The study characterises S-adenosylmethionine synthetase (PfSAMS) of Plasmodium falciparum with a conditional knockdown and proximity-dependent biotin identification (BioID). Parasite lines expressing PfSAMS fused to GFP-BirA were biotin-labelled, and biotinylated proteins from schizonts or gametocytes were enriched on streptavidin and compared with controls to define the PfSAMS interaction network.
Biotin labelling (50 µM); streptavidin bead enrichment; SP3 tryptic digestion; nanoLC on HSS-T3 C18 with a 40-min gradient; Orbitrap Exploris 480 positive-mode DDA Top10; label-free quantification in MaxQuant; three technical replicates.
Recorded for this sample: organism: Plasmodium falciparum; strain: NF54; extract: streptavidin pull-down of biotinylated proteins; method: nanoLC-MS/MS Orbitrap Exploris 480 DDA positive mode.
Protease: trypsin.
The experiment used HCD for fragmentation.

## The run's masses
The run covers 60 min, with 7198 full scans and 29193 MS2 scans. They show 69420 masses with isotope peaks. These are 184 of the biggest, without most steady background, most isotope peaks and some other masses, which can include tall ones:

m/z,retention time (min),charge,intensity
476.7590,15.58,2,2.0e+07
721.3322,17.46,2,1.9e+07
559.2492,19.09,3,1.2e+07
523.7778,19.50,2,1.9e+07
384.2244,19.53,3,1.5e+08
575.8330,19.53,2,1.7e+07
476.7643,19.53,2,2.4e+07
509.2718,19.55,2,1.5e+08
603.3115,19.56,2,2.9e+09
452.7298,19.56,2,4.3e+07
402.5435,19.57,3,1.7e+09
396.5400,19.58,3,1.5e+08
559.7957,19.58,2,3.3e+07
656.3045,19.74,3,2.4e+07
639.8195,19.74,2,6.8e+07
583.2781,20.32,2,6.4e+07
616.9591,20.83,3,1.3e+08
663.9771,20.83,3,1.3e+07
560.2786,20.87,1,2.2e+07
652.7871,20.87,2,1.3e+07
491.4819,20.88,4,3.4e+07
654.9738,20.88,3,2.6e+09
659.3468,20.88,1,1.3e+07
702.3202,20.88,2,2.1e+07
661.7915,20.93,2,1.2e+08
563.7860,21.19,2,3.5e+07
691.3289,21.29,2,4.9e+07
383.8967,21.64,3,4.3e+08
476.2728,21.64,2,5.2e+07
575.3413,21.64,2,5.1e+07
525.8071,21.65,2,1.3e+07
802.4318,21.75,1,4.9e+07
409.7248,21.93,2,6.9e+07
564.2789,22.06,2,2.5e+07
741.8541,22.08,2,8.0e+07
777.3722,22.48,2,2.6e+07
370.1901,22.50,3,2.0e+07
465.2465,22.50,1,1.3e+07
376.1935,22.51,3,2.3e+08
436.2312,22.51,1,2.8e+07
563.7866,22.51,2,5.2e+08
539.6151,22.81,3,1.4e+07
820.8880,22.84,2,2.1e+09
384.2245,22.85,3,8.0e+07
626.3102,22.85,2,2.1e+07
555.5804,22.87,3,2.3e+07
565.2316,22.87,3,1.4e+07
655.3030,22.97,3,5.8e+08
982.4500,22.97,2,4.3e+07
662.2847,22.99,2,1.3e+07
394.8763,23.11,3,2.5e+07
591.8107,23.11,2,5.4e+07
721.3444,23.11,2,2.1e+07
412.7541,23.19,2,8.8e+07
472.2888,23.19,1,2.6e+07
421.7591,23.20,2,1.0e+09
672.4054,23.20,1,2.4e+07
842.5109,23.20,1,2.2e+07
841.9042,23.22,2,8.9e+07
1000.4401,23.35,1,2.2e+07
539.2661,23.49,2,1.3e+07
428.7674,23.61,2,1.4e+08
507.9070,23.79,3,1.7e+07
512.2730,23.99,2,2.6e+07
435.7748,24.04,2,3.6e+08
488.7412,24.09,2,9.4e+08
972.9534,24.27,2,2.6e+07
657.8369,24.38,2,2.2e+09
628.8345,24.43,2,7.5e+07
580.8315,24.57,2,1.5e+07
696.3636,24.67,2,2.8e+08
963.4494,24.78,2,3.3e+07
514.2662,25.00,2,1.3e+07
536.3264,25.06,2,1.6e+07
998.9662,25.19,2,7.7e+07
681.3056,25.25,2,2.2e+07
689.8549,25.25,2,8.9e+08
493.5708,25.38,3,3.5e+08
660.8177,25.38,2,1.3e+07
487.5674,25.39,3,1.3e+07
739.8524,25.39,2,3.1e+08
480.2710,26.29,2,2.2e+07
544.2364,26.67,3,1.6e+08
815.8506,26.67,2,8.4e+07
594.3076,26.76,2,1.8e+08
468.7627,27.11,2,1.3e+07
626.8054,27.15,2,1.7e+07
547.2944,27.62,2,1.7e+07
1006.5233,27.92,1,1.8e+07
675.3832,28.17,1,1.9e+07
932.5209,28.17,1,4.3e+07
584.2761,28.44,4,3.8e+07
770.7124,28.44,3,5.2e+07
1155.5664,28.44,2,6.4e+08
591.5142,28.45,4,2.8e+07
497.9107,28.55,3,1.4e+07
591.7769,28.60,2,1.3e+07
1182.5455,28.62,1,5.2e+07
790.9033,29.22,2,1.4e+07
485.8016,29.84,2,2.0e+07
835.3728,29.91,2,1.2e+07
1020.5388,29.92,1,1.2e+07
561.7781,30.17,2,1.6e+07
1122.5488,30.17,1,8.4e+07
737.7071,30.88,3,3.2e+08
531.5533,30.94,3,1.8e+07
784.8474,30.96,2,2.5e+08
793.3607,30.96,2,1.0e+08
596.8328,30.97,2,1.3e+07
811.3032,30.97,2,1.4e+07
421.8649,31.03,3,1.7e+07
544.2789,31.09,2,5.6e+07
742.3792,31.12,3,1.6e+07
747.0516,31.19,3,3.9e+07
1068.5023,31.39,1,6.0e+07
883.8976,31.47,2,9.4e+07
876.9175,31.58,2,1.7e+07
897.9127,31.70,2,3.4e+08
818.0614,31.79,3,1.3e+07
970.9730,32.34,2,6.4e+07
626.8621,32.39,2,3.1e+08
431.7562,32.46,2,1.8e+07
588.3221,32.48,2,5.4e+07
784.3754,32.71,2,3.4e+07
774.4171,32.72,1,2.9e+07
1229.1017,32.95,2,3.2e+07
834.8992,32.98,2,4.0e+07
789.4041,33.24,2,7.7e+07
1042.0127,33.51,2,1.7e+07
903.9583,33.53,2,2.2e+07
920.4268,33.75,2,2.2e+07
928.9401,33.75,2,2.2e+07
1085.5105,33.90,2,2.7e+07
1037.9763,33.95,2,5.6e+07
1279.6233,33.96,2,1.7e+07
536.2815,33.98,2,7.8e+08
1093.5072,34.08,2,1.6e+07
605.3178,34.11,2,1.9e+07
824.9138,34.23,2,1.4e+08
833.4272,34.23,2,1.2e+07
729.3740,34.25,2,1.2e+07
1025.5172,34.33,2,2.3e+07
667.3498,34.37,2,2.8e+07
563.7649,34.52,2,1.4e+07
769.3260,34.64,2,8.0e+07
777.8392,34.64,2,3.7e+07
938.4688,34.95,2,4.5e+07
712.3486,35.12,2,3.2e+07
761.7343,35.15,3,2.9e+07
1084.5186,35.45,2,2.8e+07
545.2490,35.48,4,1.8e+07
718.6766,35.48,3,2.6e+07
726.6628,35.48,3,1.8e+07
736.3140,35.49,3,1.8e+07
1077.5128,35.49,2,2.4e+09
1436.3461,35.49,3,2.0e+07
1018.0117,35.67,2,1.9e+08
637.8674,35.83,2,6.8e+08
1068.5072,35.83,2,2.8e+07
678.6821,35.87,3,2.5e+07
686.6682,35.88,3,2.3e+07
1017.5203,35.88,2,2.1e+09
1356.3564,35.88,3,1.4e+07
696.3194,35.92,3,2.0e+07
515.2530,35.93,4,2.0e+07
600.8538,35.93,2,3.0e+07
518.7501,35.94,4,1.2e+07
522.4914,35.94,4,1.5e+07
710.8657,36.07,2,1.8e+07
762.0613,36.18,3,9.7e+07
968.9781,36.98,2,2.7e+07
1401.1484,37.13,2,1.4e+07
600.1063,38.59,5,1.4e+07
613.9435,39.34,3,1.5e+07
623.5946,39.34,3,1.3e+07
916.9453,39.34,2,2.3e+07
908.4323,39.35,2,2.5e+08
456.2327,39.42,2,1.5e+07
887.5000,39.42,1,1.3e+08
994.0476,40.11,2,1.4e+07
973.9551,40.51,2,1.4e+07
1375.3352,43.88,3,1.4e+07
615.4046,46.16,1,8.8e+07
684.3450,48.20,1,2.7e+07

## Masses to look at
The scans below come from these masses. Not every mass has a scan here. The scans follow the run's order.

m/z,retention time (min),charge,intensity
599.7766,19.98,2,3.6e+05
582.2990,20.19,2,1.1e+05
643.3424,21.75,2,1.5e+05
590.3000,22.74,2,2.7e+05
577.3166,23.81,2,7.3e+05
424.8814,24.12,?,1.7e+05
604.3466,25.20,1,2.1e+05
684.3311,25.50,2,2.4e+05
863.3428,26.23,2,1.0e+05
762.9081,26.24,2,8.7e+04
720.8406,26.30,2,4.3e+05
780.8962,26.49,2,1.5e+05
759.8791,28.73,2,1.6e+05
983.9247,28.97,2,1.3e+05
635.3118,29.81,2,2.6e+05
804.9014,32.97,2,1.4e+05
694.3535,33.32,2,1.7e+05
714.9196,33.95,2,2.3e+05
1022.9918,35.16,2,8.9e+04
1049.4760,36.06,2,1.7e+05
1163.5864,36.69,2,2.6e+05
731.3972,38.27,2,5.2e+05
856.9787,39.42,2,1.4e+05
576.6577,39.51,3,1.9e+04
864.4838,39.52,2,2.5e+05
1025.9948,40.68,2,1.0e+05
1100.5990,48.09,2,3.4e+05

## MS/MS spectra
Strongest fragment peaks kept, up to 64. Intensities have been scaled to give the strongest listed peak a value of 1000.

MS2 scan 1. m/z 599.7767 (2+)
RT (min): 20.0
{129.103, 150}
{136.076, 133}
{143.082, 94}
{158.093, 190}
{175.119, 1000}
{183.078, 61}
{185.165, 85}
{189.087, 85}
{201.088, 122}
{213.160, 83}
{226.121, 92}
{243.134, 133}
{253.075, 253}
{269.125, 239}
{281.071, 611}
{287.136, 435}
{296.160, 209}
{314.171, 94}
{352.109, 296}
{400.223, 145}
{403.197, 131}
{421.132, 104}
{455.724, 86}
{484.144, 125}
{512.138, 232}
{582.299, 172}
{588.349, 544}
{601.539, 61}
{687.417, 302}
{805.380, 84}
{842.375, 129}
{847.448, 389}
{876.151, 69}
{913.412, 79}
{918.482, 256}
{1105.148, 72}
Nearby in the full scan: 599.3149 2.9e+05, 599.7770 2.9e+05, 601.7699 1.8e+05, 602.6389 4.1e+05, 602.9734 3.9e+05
Best candidate: C(pyrocam)HAC(cam)VGGTVVR
Conf.: likely, 75%
Assigned peaks: y1-NH3 at 158.09 | y1 at 175.12 | a2 at 253.08 | b2 at 281.07 | b3 at 352.11 | a4 at 484.14 | b4 at 512.14 | y6 at 588.35 | y7 at 687.42 | y8 at 847.45 | y9 at 918.48

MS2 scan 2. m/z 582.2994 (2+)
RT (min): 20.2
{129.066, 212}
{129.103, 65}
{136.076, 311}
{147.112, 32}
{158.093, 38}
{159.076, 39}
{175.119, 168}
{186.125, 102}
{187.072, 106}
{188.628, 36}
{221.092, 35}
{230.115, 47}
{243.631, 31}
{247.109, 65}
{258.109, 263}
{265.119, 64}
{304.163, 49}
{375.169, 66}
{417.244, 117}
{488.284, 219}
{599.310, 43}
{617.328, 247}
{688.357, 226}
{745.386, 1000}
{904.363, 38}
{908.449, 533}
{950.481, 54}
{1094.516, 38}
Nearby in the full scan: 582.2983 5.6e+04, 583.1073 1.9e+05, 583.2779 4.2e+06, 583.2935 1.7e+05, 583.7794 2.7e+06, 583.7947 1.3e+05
Best candidate: no confident match

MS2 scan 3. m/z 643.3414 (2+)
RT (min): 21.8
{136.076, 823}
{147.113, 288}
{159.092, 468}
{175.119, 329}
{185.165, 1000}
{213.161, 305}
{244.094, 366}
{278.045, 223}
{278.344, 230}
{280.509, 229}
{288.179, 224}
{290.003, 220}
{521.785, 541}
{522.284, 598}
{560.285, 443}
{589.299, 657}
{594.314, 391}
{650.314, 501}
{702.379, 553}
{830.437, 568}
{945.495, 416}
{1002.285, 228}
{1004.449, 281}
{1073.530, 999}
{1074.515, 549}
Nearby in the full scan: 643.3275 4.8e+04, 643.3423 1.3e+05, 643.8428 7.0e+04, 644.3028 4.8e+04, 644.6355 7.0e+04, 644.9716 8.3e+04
Best candidate: LVNEQIVGEER
Conf.: near certain, 99%
Assigned peaks: y1 at 175.12 | a2 at 185.17 | b2 at 213.16 | y5 at 589.30 | y6 at 702.38 | y7 at 830.44 | y9 at 1073.53

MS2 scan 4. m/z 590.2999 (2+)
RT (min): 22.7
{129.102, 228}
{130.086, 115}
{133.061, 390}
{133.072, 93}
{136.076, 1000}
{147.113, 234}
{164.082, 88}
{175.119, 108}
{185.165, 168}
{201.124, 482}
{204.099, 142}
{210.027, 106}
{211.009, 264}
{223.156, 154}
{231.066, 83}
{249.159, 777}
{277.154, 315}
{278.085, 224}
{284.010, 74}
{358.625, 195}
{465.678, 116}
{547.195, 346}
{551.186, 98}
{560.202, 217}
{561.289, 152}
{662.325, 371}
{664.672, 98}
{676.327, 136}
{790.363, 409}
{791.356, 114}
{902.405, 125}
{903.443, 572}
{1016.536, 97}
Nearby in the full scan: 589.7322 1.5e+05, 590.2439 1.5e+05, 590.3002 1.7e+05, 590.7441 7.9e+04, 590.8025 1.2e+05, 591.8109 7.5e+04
Best candidate: YLINDGEEVK
Conf.: near certain, 99%
Assigned peaks: y1-H2O at 129.10 | y1-NH3 at 130.09 | immonium Y at 136.08 | y1 at 147.11 | a2 at 249.16 | b2 at 277.15 | y5 at 561.29 | b6 at 676.33 | y7 at 790.36 | y8 at 903.44 | y9 at 1016.54

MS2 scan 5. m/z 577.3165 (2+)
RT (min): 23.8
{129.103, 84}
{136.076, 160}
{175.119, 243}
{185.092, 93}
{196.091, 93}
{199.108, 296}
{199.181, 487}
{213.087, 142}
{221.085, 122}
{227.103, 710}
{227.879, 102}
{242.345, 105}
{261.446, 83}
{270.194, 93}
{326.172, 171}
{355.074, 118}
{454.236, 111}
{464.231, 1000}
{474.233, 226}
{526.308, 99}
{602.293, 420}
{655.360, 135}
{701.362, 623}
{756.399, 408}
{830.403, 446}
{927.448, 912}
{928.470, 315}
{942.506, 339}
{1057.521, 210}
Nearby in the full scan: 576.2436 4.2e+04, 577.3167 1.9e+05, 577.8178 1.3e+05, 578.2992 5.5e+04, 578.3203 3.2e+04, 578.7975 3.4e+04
Best candidate: LLPEVQSPDR
Conf.: near certain, 99%
Assigned peaks: y1 at 175.12 | internal SP at 185.09 | internal PE-CO at 199.11 | a2 at 199.18 | internal PD at 213.09 | internal PE at 227.10 | internal PEV at 326.17 | y8²⁺ at 464.23 | y4 at 474.23 | y5 at 602.29 | y6 at 701.36 | y7 at 830.40 | y8 at 927.45

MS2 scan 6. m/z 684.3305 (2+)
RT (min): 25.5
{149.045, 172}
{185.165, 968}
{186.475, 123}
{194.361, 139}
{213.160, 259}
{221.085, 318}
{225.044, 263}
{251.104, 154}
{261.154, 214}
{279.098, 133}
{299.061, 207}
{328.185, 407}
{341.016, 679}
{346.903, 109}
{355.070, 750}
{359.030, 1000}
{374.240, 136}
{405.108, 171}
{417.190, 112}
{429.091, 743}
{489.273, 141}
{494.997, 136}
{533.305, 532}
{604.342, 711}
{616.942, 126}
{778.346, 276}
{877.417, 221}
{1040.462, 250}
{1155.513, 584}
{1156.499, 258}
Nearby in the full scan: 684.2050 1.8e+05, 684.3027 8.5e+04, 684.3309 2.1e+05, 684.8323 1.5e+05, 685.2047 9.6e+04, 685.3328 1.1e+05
Best candidate: VLDYVC(cam)EDINK
Conf.: near certain, 99%
Assigned peaks: a2 at 185.17 | b2 at 213.16 | y2 at 261.15 | b3 at 328.19 | y3 at 374.24 | internal C(cam)ED at 405.11 | y4 at 489.27 | y6 at 778.35 | y7 at 877.42 | y8 at 1040.46 | y9 at 1155.51

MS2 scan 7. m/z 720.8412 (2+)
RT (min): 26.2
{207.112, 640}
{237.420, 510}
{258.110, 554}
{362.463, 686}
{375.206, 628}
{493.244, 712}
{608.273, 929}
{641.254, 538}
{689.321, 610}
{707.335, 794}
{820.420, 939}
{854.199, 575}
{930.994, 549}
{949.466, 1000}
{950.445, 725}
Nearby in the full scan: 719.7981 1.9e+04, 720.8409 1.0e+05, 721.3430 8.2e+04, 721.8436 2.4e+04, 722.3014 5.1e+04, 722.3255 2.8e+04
Best candidate: FSEQELVDC(cam)SVK
Conf.: very likely, 90%
Assigned peaks: a2 at 207.11 | internal EQ at 258.11 | y4 at 493.24 | y5 at 608.27 | y6-H2O at 689.32 | y6 at 707.34 | y7 at 820.42 | y8 at 949.47

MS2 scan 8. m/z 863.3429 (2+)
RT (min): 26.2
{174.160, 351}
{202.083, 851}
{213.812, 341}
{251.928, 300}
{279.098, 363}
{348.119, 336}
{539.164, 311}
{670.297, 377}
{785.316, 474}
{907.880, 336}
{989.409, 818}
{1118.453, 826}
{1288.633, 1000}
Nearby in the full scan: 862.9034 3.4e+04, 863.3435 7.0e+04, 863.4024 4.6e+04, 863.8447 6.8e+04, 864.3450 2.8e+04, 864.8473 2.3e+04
Best candidate: SNENYEGFDFC(cam)SEK
Conf.: very likely, 90%
Assigned peaks: b2 at 202.08 | y5 at 670.30 | y6 at 785.32 | y8 at 989.41 | y9 at 1118.45

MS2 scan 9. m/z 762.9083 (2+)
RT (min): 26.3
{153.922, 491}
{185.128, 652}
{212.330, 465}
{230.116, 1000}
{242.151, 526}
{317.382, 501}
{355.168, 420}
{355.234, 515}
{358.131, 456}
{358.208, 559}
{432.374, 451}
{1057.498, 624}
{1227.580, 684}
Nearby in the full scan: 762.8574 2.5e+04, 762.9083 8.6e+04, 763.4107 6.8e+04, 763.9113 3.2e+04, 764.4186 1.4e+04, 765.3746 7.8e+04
Best candidate: LALGINENNEVKPN
Conf.: very likely, 90%
Assigned peaks: b2 at 185.13 | y2 at 230.12 | internal ALG at 242.15 | b4 at 355.23 | y3 at 358.21 | y9 at 1057.50 | y11 at 1227.58

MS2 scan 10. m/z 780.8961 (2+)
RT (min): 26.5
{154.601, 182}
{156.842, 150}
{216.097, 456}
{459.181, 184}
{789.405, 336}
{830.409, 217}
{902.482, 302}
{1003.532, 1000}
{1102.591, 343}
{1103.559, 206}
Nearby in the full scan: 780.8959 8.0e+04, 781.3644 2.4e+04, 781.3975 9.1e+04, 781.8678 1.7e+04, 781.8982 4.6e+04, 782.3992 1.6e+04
Best candidate: TNDQVTIEAAEEIK
Conf.: very likely, 90%
Assigned peaks: b2 at 216.10 | b4 at 459.18 | y7 at 789.41 | y8 at 902.48 | y9 at 1003.53 | y10 at 1102.59

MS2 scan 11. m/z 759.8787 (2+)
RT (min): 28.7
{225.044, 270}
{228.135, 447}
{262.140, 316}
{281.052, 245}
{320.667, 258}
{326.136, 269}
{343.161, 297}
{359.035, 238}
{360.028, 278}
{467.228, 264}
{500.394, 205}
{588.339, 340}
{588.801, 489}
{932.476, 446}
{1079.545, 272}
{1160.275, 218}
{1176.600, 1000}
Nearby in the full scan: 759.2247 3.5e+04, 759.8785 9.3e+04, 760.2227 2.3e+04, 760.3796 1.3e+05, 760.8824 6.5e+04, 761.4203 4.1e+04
Best candidate: INDPFTNENIVDK
Conf.: near certain, 99%
Assigned peaks: b2 at 228.14 | y2 at 262.14 | b3-NH3 at 326.14 | b3 at 343.16 | y5 at 588.34 | y10²⁺ at 588.80 | y8 at 932.48 | y9 at 1079.55 | y10 at 1176.60

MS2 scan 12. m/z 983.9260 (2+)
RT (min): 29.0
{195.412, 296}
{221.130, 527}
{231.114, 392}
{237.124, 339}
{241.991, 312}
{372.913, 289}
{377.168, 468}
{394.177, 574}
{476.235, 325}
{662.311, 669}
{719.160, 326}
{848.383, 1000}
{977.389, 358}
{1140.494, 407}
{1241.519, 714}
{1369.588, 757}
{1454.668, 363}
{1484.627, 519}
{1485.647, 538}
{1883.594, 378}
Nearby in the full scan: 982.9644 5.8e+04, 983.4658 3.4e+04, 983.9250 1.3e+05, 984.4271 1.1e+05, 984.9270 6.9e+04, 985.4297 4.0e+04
Best candidate: FTYADGATYEGEWVDDK
Conf.: near certain, 99%
Assigned peaks: a2 at 221.13 | b2-H2O at 231.11 | y3 at 377.17 | b3-H2O at 394.18 | y4 at 476.24 | y5 at 662.31 | y7 at 848.38 | y9 at 1140.49 | y10 at 1241.52 | y12 at 1369.59 | y13 at 1484.63

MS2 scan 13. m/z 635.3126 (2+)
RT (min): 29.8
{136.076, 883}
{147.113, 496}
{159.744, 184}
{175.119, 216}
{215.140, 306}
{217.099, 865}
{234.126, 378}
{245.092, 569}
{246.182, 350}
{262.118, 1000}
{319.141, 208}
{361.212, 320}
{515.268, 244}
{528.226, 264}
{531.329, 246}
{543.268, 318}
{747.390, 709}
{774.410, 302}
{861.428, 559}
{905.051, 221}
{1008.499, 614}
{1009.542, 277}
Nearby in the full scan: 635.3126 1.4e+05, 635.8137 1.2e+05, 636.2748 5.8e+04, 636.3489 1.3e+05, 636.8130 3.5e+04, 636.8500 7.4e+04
Best candidate: FNFNGTDLDVK
Conf.: near certain, 99%
Assigned peaks: y1 at 147.11 | a2 at 234.13 | b2-NH3 at 245.09 | y2 at 246.18 | b2 at 262.12 | internal FNG at 319.14 | y3 at 361.21 | y7 at 747.39 | y8 at 861.43 | y9 at 1008.50

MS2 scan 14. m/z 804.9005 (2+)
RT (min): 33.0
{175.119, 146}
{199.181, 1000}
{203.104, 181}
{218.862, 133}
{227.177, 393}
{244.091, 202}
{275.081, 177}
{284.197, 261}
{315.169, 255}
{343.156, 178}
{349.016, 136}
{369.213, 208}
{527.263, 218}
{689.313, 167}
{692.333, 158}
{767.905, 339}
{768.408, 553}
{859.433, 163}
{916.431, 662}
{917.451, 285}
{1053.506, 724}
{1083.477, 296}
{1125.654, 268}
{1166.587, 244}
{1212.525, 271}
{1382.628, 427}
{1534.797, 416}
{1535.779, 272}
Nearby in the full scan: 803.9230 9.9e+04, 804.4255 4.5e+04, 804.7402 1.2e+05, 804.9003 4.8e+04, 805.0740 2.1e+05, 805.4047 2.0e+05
Best candidate: LIGIEFEDQEPYR
Conf.: near certain, 99%
Assigned peaks: y1 at 175.12 | a2 at 199.18 | b2 at 227.18 | b3 at 284.20 | y5 at 692.33 | b8 at 917.45 | y8 at 1083.48 | y9 at 1212.53 | y11 at 1382.63
Another precursor seems to contribute: LLTEC(cam)NFPSIAIHGGLEQQER (3+, m/z 804.74): y7 at 859.43 | y9 at 1053.51 | y10 at 1166.59 | y14 at 1534.80

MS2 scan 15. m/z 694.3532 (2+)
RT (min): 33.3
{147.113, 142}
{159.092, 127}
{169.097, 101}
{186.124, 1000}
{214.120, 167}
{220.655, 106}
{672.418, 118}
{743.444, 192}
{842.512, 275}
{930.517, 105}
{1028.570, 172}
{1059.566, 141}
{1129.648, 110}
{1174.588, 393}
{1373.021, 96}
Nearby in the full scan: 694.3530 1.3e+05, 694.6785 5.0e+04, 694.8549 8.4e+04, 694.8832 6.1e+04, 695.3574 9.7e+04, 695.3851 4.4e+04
Best candidate: NVDEEELEGLLK
Conf.: very likely, 90%
Assigned peaks: y1 at 147.11 | a2 at 186.12 | b2 at 214.12 | y6 at 672.42 | y8 at 930.52 | y9 at 1059.57 | y10 at 1174.59

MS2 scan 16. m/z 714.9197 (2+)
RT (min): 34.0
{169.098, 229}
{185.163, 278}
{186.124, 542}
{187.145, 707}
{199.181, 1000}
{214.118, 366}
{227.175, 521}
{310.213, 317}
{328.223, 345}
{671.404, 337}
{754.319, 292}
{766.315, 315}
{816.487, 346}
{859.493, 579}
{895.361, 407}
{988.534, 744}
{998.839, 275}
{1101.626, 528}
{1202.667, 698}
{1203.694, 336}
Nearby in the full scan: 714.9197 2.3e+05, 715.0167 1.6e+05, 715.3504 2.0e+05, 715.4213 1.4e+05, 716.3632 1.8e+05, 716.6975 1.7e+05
Best candidate: IITLESTPLNSIK
Conf.: very likely, 90%
Assigned peaks: a2 at 199.18 | b2 at 227.18 | b3-H2O at 310.21 | b3 at 328.22 | y6 at 671.40 | y8 at 859.49 | y9 at 988.53 | y10 at 1101.63 | y11 at 1202.67

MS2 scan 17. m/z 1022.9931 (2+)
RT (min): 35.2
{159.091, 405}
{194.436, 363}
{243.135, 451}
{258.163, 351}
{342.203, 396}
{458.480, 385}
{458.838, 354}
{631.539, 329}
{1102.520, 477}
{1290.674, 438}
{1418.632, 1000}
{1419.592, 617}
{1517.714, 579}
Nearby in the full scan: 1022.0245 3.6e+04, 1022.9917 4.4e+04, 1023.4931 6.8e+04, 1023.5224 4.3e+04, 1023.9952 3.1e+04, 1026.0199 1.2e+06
Best candidate: ELVWVC(cam)ATYEQYNEIK
Conf.: very likely, 90%
Assigned peaks: immonium W at 159.09 | b2 at 243.14 | b3 at 342.20 | y11 at 1418.63 | y12 at 1517.71

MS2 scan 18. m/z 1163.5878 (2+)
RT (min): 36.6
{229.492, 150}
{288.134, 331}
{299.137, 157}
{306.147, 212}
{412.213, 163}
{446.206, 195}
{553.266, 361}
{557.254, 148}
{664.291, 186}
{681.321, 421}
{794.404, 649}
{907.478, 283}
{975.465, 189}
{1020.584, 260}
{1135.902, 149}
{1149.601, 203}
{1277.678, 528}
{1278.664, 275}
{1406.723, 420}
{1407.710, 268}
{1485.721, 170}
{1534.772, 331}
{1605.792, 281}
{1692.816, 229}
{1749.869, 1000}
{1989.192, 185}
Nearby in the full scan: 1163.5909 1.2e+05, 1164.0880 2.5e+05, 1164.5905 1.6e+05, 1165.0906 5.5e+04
Best candidate: FSAASIGSAQEGAELLLQENYK
Conf.: near certain, 99%
Assigned peaks: b3-H2O at 288.13 | b3 at 306.15 | b5-H2O at 446.21 | y4 at 553.27 | y5-NH3 at 664.29 | y5 at 681.32 | y6 at 794.40 | y7 at 907.48 | y8 at 1020.58 | y9 at 1149.60 | y11 at 1277.68 | y12 at 1406.72 | y13 at 1534.77 | y14 at 1605.79 | y15 at 1692.82 | y16 at 1749.87

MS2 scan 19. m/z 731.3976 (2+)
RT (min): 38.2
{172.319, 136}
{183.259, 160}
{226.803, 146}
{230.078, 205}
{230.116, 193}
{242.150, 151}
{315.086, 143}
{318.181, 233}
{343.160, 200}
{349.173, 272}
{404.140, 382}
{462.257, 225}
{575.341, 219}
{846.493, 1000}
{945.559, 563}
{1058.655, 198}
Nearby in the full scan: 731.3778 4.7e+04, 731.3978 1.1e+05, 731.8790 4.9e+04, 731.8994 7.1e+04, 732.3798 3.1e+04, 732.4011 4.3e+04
Best candidate: SSNDLVSALLLSDK
Conf.: very likely, 90%
Assigned peaks: internal ND at 230.08 | internal NDL at 343.16 | y3 at 349.17 | b4 at 404.14 | y4 at 462.26 | y5 at 575.34 | y8 at 846.49 | y9 at 945.56 | y10 at 1058.66

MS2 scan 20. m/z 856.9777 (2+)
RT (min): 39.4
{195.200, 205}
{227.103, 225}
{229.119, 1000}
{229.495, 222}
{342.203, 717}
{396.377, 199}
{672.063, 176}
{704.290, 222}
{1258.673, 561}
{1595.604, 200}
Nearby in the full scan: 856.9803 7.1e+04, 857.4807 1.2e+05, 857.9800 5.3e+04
Best candidate: VELLKMLDHINIM(ox)K
Conf.: long shot, 35%
Alternative assignments: VELLKM(ox)LDHINIMK, long shot, 25%
Assigned peaks (best match): b2 at 229.12 | b3 at 342.20 | y10 at 1258.67

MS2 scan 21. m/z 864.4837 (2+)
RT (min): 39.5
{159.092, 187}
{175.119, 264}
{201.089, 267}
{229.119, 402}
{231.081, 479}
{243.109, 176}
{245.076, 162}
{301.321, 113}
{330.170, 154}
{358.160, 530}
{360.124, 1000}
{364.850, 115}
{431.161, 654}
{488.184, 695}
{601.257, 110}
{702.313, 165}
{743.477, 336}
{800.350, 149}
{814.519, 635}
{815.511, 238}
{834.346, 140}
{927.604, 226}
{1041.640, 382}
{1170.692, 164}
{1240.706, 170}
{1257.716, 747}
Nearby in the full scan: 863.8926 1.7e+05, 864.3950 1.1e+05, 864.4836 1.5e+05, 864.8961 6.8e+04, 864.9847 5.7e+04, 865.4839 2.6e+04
Best candidate: LDEISENLATIIIQR
Conf.: near certain, 99%
Assigned peaks: y1 at 175.12 | b2 at 229.12 | internal DE at 245.08 | a3 at 330.17 | b3 at 358.16 | y6 at 743.48 | y7 at 814.52 | y8 at 927.60 | y9 at 1041.64 | y10 at 1170.69 | y11 at 1257.72

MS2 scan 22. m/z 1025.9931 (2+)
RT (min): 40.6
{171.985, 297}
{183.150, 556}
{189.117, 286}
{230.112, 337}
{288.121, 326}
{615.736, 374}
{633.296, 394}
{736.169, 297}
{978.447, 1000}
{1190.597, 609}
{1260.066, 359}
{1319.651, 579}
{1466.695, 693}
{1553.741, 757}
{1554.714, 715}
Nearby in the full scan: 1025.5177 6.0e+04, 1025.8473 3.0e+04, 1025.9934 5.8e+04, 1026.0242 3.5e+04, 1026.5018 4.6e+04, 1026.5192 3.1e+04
Best candidate: TGEPLSFELVEELDETSR
Conf.: very likely, 90%
Assigned peaks: b3 at 288.12 | y8 at 978.45 | y10 at 1190.60 | y11 at 1319.65 | y12 at 1466.70 | y13 at 1553.74

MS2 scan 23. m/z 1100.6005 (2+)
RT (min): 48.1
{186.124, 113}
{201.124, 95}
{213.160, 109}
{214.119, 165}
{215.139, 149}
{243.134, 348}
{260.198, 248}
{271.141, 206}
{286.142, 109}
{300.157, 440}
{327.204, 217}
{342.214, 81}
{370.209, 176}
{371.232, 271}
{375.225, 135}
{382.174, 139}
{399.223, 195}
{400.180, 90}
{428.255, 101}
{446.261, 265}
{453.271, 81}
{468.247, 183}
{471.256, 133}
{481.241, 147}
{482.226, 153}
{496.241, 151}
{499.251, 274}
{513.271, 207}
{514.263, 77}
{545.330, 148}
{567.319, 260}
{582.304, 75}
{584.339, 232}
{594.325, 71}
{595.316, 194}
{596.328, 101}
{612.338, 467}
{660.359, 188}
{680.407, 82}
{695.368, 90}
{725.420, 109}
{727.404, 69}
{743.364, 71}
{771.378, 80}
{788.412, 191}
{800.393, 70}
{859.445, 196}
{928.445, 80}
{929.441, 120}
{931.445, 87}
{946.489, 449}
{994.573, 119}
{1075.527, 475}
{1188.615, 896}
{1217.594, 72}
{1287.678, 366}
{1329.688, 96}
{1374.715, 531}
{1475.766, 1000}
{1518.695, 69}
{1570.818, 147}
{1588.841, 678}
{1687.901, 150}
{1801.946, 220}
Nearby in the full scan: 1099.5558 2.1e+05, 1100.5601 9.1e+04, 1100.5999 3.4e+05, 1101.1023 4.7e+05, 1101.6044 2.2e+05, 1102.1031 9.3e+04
Best candidate: IEGVNVLTSVIESAQDVADLK
Conf.: very likely, 90%
Assigned peaks: internal VN-CO at 186.12 | internal VL at 213.16 | internal VN at 214.12 | a2 at 215.14 | b2 at 243.13 | y2 at 260.20 | internal GVN at 271.14 | internal EGV at 286.14 | b3 at 300.16 | internal NVL at 327.20 | internal GVNV at 370.21 | a4 at 371.23 | y3 at 375.23 | b4 at 399.22 | internal EGVN at 400.18 | y4-H2O at 428.26 | y4 at 446.26 | b5-NH3 at 496.24 | b5 at 513.27 | y5 at 545.33 | a6 at 584.34 | b6-H2O at 594.33 | b6-NH3 at 595.32 | b6 at 612.34 | y6 at 660.36 | b7 at 725.42 | y7-NH3 at 771.38 | y7 at 788.41 | y8 at 859.45 | y9 at 946.49 | b10-H2O at 994.57 | y10 at 1075.53 | y11 at 1188.62 | y12 at 1287.68 | y13 at 1374.72 | y14 at 1475.77 | y15-H2O at 1570.82 | y15 at 1588.84 | y16 at 1687.90 | y17 at 1801.95

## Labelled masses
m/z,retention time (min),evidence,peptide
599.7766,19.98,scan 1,C(pyrocam)HAC(cam)VGGTVVR (uncertain)
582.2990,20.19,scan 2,unknown
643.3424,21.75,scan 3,LVNEQIVGEER
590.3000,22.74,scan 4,YLINDGEEVK
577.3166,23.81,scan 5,LLPEVQSPDR
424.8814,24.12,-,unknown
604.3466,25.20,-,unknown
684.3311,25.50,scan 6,VLDYVC(cam)EDINK
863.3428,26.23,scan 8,SNENYEGFDFC(cam)SEK
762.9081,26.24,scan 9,LALGINENNEVKPN
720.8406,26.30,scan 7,FSEQELVDC(cam)SVK
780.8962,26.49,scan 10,TNDQVTIEAAEEIK
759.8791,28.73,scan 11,INDPFTNENIVDK
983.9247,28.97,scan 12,FTYADGATYEGEWVDDK
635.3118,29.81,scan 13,FNFNGTDLDVK
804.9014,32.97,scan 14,LIGIEFEDQEPYR
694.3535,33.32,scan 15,NVDEEELEGLLK
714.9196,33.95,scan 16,IITLESTPLNSIK
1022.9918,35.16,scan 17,ELVWVC(cam)ATYEQYNEIK
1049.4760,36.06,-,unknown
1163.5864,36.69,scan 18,FSAASIGSAQEGAELLLQENYK
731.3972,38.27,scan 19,SSNDLVSALLLSDK
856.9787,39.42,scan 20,VELLKMLDHINIM(ox)K (only a guess)
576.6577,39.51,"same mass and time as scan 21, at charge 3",LDEISENLATIIIQR
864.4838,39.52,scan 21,LDEISENLATIIIQR
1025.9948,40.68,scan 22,TGEPLSFELVEELDETSR
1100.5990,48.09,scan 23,IEGVNVLTSVIESAQDVADLK